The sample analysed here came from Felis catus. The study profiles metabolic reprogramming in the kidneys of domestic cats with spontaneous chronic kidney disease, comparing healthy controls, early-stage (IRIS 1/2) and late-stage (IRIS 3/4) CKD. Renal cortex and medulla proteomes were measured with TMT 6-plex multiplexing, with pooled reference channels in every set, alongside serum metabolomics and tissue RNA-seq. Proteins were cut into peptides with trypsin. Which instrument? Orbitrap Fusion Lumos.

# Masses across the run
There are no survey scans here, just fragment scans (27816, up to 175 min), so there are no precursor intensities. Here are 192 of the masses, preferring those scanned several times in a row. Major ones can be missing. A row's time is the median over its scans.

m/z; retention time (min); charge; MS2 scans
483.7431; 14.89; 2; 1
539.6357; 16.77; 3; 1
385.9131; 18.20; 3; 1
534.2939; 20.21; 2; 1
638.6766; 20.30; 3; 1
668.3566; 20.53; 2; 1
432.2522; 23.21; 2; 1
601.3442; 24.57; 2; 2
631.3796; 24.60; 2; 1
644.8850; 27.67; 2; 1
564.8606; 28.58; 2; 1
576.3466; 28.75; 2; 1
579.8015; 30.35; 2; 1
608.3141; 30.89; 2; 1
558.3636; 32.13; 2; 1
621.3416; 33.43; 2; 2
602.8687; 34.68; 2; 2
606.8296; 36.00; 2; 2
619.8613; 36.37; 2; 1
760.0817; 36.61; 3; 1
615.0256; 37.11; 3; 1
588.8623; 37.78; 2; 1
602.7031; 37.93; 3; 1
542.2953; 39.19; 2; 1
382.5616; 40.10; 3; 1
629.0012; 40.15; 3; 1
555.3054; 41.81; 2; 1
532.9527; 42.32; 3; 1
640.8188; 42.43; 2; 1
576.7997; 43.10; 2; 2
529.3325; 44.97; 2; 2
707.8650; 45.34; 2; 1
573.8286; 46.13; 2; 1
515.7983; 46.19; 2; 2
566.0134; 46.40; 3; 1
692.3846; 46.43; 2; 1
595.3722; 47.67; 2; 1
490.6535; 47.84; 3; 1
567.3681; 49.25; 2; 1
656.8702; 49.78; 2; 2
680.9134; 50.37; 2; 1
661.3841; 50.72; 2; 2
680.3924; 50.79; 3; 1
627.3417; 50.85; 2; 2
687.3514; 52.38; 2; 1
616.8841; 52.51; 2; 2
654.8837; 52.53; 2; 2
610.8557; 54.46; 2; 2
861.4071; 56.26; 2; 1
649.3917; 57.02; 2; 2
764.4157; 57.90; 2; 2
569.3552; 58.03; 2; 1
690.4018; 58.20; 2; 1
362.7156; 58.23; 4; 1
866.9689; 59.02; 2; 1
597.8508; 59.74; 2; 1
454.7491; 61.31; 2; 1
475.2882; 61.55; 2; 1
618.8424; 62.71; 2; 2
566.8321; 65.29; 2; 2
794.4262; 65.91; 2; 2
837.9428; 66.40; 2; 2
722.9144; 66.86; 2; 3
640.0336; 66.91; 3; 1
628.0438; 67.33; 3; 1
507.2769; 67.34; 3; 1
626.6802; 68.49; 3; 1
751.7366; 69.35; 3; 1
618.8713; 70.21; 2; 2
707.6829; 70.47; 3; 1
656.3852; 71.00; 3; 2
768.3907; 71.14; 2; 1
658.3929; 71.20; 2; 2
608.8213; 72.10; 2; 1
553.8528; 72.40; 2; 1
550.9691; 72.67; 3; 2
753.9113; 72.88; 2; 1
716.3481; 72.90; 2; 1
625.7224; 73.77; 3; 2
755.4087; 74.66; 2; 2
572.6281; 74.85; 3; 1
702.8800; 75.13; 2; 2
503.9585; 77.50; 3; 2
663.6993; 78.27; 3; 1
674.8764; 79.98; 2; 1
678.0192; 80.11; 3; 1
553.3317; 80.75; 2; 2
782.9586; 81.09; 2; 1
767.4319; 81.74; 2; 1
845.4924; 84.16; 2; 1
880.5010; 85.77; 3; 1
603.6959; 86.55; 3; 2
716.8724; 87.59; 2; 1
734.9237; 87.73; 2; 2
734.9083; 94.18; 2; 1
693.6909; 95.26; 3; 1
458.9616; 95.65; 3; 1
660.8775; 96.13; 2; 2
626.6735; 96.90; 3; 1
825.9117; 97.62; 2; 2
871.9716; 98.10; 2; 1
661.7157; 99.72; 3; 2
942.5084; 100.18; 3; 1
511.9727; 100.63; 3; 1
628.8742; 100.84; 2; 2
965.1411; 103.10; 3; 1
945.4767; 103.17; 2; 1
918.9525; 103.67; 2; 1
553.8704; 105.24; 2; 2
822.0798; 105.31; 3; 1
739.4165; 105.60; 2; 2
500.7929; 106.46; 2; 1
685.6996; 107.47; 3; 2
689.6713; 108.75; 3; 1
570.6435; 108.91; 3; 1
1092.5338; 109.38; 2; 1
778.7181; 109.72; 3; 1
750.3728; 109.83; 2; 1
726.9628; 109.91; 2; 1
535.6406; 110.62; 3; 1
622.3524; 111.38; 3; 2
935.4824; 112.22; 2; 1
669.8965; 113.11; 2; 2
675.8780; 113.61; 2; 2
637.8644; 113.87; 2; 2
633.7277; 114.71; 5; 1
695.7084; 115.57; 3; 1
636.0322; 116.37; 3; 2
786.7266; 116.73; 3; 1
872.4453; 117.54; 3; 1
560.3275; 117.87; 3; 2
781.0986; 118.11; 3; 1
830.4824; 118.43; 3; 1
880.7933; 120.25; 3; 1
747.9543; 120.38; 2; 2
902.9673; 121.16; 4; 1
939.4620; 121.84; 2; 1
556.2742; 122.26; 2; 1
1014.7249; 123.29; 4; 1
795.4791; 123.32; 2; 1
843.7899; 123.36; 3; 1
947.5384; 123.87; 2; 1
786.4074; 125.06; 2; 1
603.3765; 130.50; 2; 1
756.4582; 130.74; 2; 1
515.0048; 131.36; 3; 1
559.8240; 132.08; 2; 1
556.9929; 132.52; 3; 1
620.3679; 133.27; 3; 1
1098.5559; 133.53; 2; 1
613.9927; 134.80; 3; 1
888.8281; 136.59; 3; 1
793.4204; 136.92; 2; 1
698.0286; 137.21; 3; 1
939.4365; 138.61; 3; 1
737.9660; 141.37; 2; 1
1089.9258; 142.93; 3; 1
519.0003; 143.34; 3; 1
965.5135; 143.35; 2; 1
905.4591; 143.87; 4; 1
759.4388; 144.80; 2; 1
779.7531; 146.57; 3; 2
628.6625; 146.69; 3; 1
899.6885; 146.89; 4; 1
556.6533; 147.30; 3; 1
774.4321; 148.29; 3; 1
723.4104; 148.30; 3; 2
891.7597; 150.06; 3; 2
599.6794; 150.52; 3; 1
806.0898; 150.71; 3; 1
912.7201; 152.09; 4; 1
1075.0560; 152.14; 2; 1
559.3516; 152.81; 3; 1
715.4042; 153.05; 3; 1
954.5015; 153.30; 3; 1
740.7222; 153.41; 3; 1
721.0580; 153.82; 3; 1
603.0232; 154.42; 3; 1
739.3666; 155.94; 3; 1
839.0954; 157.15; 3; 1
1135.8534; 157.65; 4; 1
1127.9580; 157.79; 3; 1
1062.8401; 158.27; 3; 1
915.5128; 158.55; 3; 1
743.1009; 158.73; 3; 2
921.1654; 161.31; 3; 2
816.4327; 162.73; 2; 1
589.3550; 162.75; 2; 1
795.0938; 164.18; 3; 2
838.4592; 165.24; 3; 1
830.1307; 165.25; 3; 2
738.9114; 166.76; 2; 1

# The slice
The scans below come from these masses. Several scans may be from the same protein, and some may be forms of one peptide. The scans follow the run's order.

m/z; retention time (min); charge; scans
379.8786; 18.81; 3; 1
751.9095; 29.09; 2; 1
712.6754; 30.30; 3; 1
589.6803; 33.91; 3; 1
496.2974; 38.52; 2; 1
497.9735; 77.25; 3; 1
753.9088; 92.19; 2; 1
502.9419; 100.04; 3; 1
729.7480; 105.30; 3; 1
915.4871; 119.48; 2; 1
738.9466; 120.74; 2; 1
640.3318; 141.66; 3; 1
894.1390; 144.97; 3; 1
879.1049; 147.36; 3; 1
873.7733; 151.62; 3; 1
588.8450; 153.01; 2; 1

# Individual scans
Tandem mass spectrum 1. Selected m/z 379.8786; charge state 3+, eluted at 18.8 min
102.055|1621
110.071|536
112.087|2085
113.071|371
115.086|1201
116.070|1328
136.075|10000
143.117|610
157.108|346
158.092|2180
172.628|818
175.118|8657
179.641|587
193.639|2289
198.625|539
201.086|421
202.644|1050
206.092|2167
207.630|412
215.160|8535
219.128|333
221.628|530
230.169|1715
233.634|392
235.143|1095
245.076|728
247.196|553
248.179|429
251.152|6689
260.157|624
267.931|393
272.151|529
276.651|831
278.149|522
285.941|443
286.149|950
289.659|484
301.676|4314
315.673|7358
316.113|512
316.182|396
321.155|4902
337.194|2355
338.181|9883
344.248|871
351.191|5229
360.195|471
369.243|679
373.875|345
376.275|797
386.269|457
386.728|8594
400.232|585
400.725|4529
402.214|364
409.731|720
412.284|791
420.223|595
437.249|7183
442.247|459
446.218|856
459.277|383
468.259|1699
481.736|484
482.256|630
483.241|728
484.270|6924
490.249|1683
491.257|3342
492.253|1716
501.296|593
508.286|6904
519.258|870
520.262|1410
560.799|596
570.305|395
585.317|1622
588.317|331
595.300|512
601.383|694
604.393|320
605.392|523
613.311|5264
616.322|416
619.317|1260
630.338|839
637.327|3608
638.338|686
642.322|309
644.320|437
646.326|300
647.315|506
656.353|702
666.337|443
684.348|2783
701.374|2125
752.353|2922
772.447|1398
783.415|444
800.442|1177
Candidate: [+229.1629]-RDEAVYR (firm)
From: Long-chain-fatty-acid--CoA ligase ACSBG1 (ACSBG1, A0ABI7Z3X1)
Ions assigned: imm. Y (136.075); y2 (338.181); y1 (175.118); b3^2 (315.673); y3 (437.249); b2-NH3 (484.270); y4 (508.286); b2^2 (251.152); b3-NH3 (613.311); b4^2 (351.191); y2-NH3 (321.155); b5^2 (400.725); y5 (637.327); y4-NH3 (491.257); y6 (752.353); b4-NH3 (684.348); b1^2 (193.639); y1-NH3 (158.092); b4 (701.374); imm. R-NH3 (112.087); whole tag (230.169); imm. E (102.055); a5 (772.447); y5-H2O (619.317); b5 (800.442); b3 (630.338); int DE (245.076); b6^2 (482.256); y3-NH3 (420.223); b2 (501.296); int DEA (316.113); b1 (386.269); b5-NH3 (783.415); int EA (201.086); y1-H2O (157.108); parent-H2O^3 (373.875); y3^2 (219.128)

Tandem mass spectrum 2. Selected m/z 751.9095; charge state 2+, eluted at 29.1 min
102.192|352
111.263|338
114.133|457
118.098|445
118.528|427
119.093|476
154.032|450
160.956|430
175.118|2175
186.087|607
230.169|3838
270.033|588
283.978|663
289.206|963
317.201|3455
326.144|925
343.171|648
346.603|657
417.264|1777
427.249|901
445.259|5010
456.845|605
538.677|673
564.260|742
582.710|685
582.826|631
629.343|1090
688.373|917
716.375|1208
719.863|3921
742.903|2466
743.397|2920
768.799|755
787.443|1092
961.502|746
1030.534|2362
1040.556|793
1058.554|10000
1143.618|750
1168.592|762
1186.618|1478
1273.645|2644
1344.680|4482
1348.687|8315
Candidate: [+229.1629]-SQSSPWRNRR (good)
From: Transmembrane protein 40 (MXI1, A0ABI7X576)
Ions assigned: b7 (1058.554); b2 (445.259); whole tag (230.169); b1 (317.201); parent-NH3^2 (743.397); parent-H2O^2 (742.903); y1 (175.118); a2 (417.264); y9 (1186.618); b5 (716.375); y5 (787.443); a1 (289.206); b2-H2O (427.249)

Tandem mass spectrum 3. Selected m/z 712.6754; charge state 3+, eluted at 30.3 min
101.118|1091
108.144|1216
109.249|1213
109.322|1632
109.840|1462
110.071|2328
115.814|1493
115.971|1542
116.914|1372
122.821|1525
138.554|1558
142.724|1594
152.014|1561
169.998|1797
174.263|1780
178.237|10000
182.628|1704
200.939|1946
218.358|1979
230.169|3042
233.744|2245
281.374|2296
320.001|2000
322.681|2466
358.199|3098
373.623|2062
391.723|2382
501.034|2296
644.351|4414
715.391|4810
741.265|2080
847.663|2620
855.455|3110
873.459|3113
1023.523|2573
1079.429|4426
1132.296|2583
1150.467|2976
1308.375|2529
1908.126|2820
Candidate: [+229.1629]-TGAGAGAASLAGSC[+57.0215]GC[+57.0215]GTPQR (good)
From: Sulfatase-modifying factor enzyme-like domain-containing protein (SUMF1, A0ABI7W518)
Ions assigned: b7 (715.391); y10 (1079.429); b6 (644.351); b9 (873.459); b9-H2O (855.455); whole tag (230.169); y11 (1150.467)

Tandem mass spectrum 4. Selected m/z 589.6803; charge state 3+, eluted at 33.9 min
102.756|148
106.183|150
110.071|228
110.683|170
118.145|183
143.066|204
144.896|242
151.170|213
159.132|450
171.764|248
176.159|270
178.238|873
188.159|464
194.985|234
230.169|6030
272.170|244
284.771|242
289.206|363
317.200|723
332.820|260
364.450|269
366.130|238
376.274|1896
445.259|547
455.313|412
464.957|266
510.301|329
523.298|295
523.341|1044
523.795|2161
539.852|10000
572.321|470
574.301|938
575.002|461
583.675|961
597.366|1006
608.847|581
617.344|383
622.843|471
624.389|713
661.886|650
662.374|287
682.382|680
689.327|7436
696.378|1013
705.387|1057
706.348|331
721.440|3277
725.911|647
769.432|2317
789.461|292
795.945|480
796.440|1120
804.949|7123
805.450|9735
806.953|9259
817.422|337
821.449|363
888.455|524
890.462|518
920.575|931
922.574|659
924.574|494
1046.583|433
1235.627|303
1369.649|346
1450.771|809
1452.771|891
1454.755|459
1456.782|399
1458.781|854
Candidate: [+229.1629]-SQEDK[+229.1629]PTFK[+229.1629] (firm)
From: Caldesmon 1 (CALD1, A0ABI7WW06)
Ions assigned: y5^2 (539.852); b4 (689.327); whole tag (230.169); y4 (721.440); b5^2 (523.795); y1 (376.274); y2 (523.341); b8^2 (696.378); y6^2 (597.366); parent-H2O^3 (583.675); b3 (574.301); b1 (317.200); y3 (624.389); y7^2 (661.886); y8^2 (725.911); b2 (445.259); b7^2 (622.843); b6^2 (572.321); b5 (1046.583); a1 (289.206)

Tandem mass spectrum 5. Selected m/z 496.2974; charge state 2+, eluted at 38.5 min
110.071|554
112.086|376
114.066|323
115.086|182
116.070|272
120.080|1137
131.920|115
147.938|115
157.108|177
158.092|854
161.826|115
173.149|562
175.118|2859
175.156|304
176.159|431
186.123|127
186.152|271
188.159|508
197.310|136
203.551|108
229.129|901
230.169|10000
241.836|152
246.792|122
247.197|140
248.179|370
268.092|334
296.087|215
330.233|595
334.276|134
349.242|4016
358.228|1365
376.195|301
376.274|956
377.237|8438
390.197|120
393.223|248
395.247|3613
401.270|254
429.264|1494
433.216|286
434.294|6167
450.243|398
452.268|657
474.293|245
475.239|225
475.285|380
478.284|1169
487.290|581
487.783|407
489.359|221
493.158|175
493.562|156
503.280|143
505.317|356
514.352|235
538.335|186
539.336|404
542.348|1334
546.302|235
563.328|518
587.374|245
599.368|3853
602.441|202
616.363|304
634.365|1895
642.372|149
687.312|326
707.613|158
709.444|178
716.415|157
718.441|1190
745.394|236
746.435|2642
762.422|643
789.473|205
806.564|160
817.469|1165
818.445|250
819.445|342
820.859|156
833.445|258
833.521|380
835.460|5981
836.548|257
Candidate: [+229.1629]-QALGFAR (firm)
From: Long-chain-fatty-acid--CoA ligase ACSBG1 (ACSBG1, A0ABI7Z3X1)
Ions assigned: whole tag (230.169); b4 (599.368); y1 (175.118); b5 (746.435); y6 (634.365); b2 (429.264); b1 (358.228); b3 (542.348); a5 (718.441); b6 (817.469); imm. F (120.080); y2-NH3 (229.129); y1-NH3 (158.092); a1 (330.233); parent-H2O^2 (487.290); y5 (563.328); parent-NH3^2 (487.783); y4 (450.243); imm. R-NH3 (112.086); y3-NH3 (376.195); y4-NH3 (433.216); a2 (401.270); y3 (393.223); y5-NH3 (546.302); a3 (514.352); a6 (789.473); y1-H2O (157.108)

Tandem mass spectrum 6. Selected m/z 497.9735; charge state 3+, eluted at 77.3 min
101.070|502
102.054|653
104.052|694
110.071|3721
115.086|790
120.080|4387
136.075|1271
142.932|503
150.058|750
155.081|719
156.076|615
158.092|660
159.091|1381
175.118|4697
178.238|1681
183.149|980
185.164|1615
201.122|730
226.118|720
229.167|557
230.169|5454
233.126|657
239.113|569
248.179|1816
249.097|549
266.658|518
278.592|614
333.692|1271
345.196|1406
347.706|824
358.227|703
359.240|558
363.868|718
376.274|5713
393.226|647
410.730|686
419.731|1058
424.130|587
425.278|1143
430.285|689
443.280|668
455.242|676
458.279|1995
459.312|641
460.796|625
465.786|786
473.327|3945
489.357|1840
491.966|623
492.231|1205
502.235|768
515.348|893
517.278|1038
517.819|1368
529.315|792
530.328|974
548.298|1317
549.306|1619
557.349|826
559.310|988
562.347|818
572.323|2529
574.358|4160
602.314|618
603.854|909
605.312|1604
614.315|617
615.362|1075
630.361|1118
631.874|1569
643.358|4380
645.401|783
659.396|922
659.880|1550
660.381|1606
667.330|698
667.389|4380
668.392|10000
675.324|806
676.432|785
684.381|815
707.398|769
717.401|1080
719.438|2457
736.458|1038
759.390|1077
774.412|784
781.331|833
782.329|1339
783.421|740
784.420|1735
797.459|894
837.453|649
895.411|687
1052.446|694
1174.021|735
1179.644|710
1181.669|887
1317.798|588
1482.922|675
Candidate: [+229.1629]-DLNALGFK[+229.1629]R (firm)
From: Long-chain-fatty-acid--CoA ligase ACSBG1 (ACSBG1, A0ABI7Z3X1)
Ions assigned: whole tag (230.169); y1 (175.118); imm. F (120.080); b4 (643.358); y8^2 (574.358); b3 (572.323); y4-NH3 (719.438); b2 (458.279); b1 (345.196); y7^2 (517.819); y5^2 (425.278); a4 (615.362); y4 (736.458); b8^2 (659.396); y2-NH3 (515.348); a2 (430.285); y1-NH3 (158.092); y6^2 (460.796); parent-H2O^3 (491.966); b8 (1317.798)

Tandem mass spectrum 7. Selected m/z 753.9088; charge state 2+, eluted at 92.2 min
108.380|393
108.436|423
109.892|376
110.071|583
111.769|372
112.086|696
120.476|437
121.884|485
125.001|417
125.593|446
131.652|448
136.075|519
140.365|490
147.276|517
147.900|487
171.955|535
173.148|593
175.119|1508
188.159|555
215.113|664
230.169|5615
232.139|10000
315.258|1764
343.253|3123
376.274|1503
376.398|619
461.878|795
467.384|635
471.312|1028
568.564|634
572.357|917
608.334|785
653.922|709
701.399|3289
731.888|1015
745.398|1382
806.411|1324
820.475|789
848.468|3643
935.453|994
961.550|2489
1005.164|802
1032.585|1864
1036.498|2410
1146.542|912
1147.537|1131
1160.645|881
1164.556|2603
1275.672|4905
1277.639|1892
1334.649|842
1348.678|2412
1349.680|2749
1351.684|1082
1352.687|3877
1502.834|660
Candidate: [+229.1629]-LQTEFLAQDGR (firm)
From: D-aspartate oxidase (DDO, A0ABI7VYI5)
Ions assigned: y2 (232.139); whole tag (230.169); b9 (1275.672); b5 (848.468); b4 (701.399); b1 (343.253); y10 (1164.556); b6 (961.550); y9 (1036.498); b7 (1032.585); a1 (315.258); y1 (175.119); parent-NH3^2 (745.398); y7 (806.411); y10-NH3 (1147.537); b2 (471.312); y8 (935.453); b3 (572.357); y10-H2O (1146.542); b8 (1160.645); a5 (820.475); imm. R-NH3 (112.086); y2-NH3 (215.113)

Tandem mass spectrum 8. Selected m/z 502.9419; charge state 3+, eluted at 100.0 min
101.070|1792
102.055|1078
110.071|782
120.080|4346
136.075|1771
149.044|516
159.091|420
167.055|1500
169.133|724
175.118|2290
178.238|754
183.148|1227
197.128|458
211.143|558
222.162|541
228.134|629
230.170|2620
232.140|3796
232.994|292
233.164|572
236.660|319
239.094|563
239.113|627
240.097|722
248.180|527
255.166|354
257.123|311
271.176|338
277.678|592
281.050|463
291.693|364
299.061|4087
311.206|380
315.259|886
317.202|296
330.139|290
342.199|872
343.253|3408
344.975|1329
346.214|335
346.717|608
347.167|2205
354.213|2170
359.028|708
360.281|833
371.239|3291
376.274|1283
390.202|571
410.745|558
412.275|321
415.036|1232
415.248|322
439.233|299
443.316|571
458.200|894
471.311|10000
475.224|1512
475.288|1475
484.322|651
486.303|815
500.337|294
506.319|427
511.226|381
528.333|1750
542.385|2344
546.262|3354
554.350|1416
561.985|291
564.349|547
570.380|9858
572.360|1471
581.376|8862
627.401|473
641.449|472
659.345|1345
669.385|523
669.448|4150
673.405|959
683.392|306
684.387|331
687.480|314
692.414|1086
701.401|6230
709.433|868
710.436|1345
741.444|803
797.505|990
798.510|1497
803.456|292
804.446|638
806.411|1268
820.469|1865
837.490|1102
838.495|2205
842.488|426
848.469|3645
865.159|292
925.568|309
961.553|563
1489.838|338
Same neutral mass as scan 7, at another charge, but 8 min later. Recurring here: scan 7's b2, b3, b4, b5, b6, y1, y2 and y7.
Candidate: [+229.1629]-LQTEFLAQDGR (firm)
From: D-aspartate oxidase (DDO, A0ABI7VYI5)
Ions assigned: b2 (471.311); b4 (701.401); imm. F (120.080); y2 (232.140); b5 (848.469); b1 (343.253); y5 (546.262); whole tag (230.170); y1 (175.118); y3 (347.167); a5 (820.469); imm. Q (101.070); y4 (475.224); b3 (572.360); b3-H2O (554.350); y6 (659.345); y7 (806.411); imm. E (102.055); a4 (673.405); y4-NH3 (458.200); a1 (315.259); int EFL (390.202); a2 (443.316); b6 (961.553); b4-H2O (683.392); y3-NH3 (330.139)

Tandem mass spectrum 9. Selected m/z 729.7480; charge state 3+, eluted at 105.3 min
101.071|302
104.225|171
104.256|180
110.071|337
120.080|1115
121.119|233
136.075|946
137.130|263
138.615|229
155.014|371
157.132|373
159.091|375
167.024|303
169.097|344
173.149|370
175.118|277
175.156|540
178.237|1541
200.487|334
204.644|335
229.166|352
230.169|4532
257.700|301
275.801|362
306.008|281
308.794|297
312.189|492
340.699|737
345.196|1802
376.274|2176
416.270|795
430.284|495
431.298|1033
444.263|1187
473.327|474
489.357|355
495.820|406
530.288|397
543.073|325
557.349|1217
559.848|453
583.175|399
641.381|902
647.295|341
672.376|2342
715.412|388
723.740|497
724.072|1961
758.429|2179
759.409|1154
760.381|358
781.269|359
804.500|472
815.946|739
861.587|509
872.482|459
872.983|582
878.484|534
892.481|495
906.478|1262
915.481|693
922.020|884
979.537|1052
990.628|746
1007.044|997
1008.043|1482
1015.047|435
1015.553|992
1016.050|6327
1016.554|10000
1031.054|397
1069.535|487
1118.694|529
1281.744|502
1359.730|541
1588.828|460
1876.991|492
Candidate: [+229.1629]-DVIDSFYQEQK[+229.1629]K[+229.1629] (firm)
From: Long-chain-fatty-acid--CoA ligase ACSBG1 (ACSBG1, A0ABI7Z3X1)
Ions assigned: whole tag (230.169); b4 (672.376); y8^2 (758.429); y1 (376.274); parent-NH3^3 (724.072); b1 (345.196); b6 (906.478); b3 (557.349); b2 (444.263); b5 (759.409); imm. F (120.080); y3^2 (431.298); imm. Y (136.075); y6^2 (641.381); y11^2 (922.020); a2 (416.270); y4 (990.628); y9^2 (815.946); y10^2 13C (872.983); a6 (878.484); y5 (1118.694); y3 (861.587); y6 (1281.744); parent-H2O^3 (723.740); b7 (1069.535); y10^2 (872.482); y5^2 (559.848); y4^2 (495.820); imm. Q (101.071)

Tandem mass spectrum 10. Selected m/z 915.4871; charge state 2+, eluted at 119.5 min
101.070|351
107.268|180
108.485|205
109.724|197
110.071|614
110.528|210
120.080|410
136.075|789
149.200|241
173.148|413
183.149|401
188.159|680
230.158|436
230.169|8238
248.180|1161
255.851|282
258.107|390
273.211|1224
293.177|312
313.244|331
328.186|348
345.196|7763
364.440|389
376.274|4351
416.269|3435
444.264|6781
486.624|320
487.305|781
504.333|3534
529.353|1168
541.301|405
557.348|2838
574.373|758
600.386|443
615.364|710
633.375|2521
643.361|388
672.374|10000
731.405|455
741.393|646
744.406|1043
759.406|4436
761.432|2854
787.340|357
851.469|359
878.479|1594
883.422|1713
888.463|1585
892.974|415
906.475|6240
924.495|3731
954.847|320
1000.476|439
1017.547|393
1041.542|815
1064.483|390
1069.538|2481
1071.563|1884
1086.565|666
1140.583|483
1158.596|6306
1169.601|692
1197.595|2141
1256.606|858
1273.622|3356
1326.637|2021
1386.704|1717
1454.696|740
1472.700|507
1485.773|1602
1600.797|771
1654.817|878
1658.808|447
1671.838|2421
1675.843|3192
Relative to scan 9, this peptide measures about 357.26 Da lighter. Recurring here: scan 9's b1, b2, b3, b4, b5, b6, b7 and y1. Shifted by that mass: that scan's y3 to 504.333 (y2 here), y4 to 633.375 (y3 here), y5 to 761.432 (y4 here), y6 to 924.495 (y5 here).
Candidate: [+229.1629]-DVIDSFYQEQK[+229.1629] (firm)
From: Long-chain-fatty-acid--CoA ligase ACSBG1 (ACSBG1, A0ABI7Z3X1)
Ions assigned: b4 (672.374); whole tag (230.169); b1 (345.196); b2 (444.264); y7 (1158.596); b6 (906.475); b5 (759.406); y1 (376.274); y5 (924.495); y2 (504.333); a2 (416.269); y8 (1273.622); y4 (761.432); b3 (557.348); y3 (633.375); b7 (1069.538); b8 (1197.595); b9 (1326.637); y6 (1071.563); y9 (1386.704); y10 (1485.773); a6 (878.479); b6-H2O (888.463); a3 (529.353); y4-NH3 (744.406); y8-NH3 (1256.606); a7 (1041.542); imm. Y (136.075); y2-NH3 (487.305); b10 (1454.696); y3-H2O (615.364); a8 (1169.601); b5-H2O (741.393); y7-H2O (1140.583); imm. F (120.080); int QE (258.107); imm. Q (101.070); int VID (328.186)

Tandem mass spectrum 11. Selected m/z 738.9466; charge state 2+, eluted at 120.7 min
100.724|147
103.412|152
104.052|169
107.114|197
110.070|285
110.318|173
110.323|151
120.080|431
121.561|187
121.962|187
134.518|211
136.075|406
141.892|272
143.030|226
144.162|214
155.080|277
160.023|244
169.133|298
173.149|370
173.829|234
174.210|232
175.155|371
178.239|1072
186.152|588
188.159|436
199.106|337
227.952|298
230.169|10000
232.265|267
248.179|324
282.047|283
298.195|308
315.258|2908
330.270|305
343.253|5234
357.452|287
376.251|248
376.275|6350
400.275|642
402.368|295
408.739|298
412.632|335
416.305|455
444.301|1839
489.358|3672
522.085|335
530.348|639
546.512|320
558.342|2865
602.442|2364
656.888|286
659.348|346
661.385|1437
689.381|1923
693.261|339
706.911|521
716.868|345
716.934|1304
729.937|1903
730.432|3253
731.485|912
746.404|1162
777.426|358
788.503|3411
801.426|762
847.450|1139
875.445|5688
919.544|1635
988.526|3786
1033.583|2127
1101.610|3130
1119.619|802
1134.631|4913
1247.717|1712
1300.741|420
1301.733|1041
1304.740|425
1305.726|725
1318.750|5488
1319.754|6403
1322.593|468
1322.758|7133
Candidate: not identified

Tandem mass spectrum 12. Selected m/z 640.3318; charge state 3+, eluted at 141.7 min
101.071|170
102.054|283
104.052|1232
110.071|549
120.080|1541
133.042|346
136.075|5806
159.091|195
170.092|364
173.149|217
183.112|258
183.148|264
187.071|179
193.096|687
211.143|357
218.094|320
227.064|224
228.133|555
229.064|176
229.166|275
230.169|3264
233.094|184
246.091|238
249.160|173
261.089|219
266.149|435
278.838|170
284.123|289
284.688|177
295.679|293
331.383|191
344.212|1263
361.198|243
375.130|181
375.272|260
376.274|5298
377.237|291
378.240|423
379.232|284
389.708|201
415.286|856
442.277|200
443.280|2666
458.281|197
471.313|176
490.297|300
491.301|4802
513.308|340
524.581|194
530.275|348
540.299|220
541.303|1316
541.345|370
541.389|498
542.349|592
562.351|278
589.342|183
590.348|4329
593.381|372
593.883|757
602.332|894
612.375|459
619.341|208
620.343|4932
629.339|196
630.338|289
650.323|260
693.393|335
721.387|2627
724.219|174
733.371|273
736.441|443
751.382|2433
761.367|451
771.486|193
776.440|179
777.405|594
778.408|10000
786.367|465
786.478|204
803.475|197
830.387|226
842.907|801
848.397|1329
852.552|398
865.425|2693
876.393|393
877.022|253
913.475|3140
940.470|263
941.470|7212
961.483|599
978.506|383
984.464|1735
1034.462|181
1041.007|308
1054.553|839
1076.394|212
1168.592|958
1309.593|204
Candidate: [+229.1629]-NVFMGYLNMEDK[+229.1629] (firm)
From: Long-chain-fatty-acid--CoA ligase ACSBG1 (ACSBG1, A0ABI7Z3X1)
Ions assigned: b5 (778.408); b6 (941.470); imm. Y (136.075); y1 (376.274); y3 (620.343); y2 (491.301); b3 (590.348); whole tag (230.169); a6 (913.475); y5 (865.425); b2 (443.280); b4 (721.387); y4 (751.382); imm. F (120.080); y5-NH3 (848.397); b1 (344.212); imm. M (104.052); b8 (1168.592); y3-H2O (602.332); a2 (415.286); b7 (1054.553); y6-NH3 (961.483); int LN (228.133); y6 (978.506); a4 (693.393); int NM-CO (218.094); imm. E (102.054); a3 (562.351); y4-H2O (733.371); int NM (246.091); int ME (261.089); int ME-CO (233.094); int NME (375.130)

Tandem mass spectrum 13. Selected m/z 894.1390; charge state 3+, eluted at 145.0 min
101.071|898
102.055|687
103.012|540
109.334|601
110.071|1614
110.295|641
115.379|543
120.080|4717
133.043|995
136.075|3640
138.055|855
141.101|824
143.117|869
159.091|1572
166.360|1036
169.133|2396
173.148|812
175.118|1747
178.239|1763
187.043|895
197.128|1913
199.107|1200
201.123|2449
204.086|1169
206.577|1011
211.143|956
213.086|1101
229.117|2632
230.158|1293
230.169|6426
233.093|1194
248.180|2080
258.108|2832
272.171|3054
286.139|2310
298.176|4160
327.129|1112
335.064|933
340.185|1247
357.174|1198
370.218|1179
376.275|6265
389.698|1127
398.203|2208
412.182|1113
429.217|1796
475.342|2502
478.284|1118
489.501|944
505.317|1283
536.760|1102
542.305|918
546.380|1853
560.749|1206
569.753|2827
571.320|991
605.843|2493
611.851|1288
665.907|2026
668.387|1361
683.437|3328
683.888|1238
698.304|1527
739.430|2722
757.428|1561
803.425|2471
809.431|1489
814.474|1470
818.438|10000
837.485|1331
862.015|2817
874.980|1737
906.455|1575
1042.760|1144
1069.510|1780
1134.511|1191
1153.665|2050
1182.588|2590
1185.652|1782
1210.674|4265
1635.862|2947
Candidate: VEGAFPVTMLPGDGVGPELMHAVK[+229.1629] (firm)
From: Isocitrate dehydrogenase [NAD] subunit, mitochondrial (IDH3B, A0ABI7Z059)
Ions assigned: y14^2 (818.438); whole tag (230.169); y1 (376.275); imm. F (120.080); y9 (1210.674); int PVT (298.176); y4 (683.437); y14 (1635.862); int EGA (258.108); b2 (229.117); y2 (475.342); y9^2 (605.843); a2 (201.123); b3 (286.139); y8 (1153.665); y3 (546.380); int PVTM (429.217); y15^2 (874.980); imm. H (110.071); y14-H2O^2 (809.431); y5 (814.474); int PEL (340.185); y11^2 (683.888); b4 (357.174); int PGDG (327.129); imm. E (102.055)

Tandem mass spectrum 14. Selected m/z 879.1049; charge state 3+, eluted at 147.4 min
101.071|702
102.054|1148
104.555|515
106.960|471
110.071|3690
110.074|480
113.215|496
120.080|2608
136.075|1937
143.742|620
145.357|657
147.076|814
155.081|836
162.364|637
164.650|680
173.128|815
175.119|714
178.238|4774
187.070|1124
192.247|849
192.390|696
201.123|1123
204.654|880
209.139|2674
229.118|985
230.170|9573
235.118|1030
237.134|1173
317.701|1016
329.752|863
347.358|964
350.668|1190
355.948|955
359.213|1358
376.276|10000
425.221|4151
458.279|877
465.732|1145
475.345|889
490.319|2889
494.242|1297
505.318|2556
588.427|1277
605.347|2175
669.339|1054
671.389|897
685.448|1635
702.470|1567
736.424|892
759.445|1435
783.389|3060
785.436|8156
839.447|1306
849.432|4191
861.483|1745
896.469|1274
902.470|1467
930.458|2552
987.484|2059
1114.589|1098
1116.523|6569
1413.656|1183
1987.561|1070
Candidate: [+229.1629]-EYFGGFGEVESIELPM[+15.9949]DNK[+229.1629] (firm)
From: RRM domain-containing protein (HNRNPD, A0ABI7Z1L1)
Ions assigned: y1 (376.276); whole tag (230.170); y5-CH4SO (785.436); b8 (1116.523); y5 (849.432); y5^2 (425.221); b5 (783.389); y2 (490.319); imm. F (120.080); b6 (930.458); y3 (605.347); b7 (987.484); imm. Y (136.075); b1 (359.213); b11-H2O (1413.656); imm. E (102.054); b3 (669.339)

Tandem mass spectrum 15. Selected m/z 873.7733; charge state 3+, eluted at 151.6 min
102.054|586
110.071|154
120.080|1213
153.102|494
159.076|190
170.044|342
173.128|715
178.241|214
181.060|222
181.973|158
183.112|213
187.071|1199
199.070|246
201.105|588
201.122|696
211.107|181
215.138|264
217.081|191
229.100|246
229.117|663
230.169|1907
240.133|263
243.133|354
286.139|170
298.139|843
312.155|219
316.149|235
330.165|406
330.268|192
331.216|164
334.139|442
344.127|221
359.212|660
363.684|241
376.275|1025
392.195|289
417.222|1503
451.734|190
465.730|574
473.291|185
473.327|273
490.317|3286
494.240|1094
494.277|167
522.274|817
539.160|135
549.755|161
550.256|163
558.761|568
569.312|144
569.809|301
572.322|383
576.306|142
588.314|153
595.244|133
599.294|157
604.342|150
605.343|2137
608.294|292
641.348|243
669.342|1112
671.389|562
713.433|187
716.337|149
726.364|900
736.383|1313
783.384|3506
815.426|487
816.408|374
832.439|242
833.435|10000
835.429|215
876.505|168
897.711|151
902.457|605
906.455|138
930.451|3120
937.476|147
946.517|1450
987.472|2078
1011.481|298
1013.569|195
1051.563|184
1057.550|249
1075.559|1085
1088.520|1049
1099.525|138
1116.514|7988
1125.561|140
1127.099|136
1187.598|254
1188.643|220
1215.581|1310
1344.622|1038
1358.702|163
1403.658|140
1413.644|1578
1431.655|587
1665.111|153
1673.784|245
Relative to scan 14, the neutral mass is about 15.99 Da lighter. The peaks in common include that scan's b3, b5, b6, b7, b8, y1, y2 and y3. Shifted by that mass, divided by the ion's charge: scan 14's y5 to 833.435, y5^2 to 417.222.
Candidate: [+229.1629]-EYFGGFGEVESIELPMDNK[+229.1629] (firm)
From: RRM domain-containing protein (HNRNPD, A0ABI7Z1L1)
Ions assigned: y5 (833.435); b8 (1116.514); b5 (783.384); y2 (490.317); b6 (930.451); y3 (605.343); b7 (987.472); whole tag (230.169); b11-H2O (1413.644); y5^2 (417.222); y6 (946.517); y4 (736.383); b9 (1215.581); imm. F (120.080); int GE (187.071); b3 (669.342); y7 (1075.559); a8 (1088.520); b10 (1344.622); y1 (376.275); b4 (726.364); int VES-H2O (298.139); b2 (522.274); int SI-CO (173.128); int SI (201.122); int EV (229.117); b1 (359.212); a6 (902.457); int PM-CO (201.105); b11 (1431.655); imm. E (102.054); y5-H2O (815.426); int FGE (334.139); int ESI (330.165); y5-NH3 (816.408); int IE (243.133); int IE-CO (215.138); y7-H2O (1057.550); int ES-H2O (199.070); int PM (229.100); b13 (1673.784); a3 (641.348); int VES (316.149); int PMD (344.127); y8 (1188.643); int ESI-H2O (312.155); int SI-H2O (183.112); int ES (217.081); int GE-CO (159.076); y2-NH3 (473.291); int EV-H2O (211.107); int GEV (286.139); a2 (494.277); a1 (331.216); y3-NH3 (588.314); a11 (1403.658)

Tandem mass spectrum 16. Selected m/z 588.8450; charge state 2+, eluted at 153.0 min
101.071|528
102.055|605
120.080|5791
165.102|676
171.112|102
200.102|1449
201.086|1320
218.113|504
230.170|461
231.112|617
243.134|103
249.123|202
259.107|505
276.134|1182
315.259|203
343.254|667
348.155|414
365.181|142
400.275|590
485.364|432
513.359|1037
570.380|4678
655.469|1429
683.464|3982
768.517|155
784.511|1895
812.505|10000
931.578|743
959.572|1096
Candidate: [+229.1629]-LGLGLEFQA (firm)
From: Non-selective voltage-gated ion channel VDAC1 (VDAC2, A0ABI8A0Q6)
Ions assigned: b6 (812.505); imm. F (120.080); b4 (570.380); b5 (683.464); a6 (784.511); y2-H2O (200.102); a5 (655.469); y2-NH3 (201.086); int FQ (276.134); b7 (959.572); b3 (513.359); a7 (931.578); b1 (343.254); imm. E (102.055); b2 (400.275); imm. Q (101.071); y2 (218.113); whole tag (230.170); a3 (485.364); y3-NH3 (348.155); a1 (315.259); y3 (365.181); int LE (243.134); int GL (171.112)

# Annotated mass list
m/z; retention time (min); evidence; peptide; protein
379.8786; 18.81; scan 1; [+229.1629]-RDEAVYR; ACSBG1
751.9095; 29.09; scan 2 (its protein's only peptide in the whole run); [+229.1629]-SQSSPWRNRR; MXI1 (rests on one peptide)
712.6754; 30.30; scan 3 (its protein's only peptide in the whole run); [+229.1629]-TGAGAGAASLAGSC[+57.0215]GC[+57.0215]GTPQR; SUMF1 (rests on one peptide)
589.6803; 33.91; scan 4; [+229.1629]-SQEDK[+229.1629]PTFK[+229.1629]; CALD1
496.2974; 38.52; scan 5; [+229.1629]-QALGFAR; ACSBG1
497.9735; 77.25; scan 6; [+229.1629]-DLNALGFK[+229.1629]R; ACSBG1
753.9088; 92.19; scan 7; [+229.1629]-LQTEFLAQDGR; DDO
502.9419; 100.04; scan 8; [+229.1629]-LQTEFLAQDGR; DDO
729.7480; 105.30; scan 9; [+229.1629]-DVIDSFYQEQK[+229.1629]K[+229.1629]; ACSBG1
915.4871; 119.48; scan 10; [+229.1629]-DVIDSFYQEQK[+229.1629]; ACSBG1
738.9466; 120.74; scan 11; no label; -
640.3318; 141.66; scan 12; [+229.1629]-NVFMGYLNMEDK[+229.1629]; ACSBG1
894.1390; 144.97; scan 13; VEGAFPVTMLPGDGVGPELMHAVK[+229.1629]; IDH3B
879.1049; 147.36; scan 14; [+229.1629]-EYFGGFGEVESIELPM[+15.9949]DNK[+229.1629]; HNRNPD
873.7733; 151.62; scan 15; [+229.1629]-EYFGGFGEVESIELPMDNK[+229.1629]; HNRNPD
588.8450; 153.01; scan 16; [+229.1629]-LGLGLEFQA; VDAC2

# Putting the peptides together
- Scans 1, 5, 6, 9, 10 and 12: 6 peptides of Long-chain-fatty-acid--CoA ligase ACSBG1 (ACSBG1, A0ABI7Z3X1). These scans cover residues 186-194, 506-512, 592-603, 721-727 and 781-792 of its 792 residues.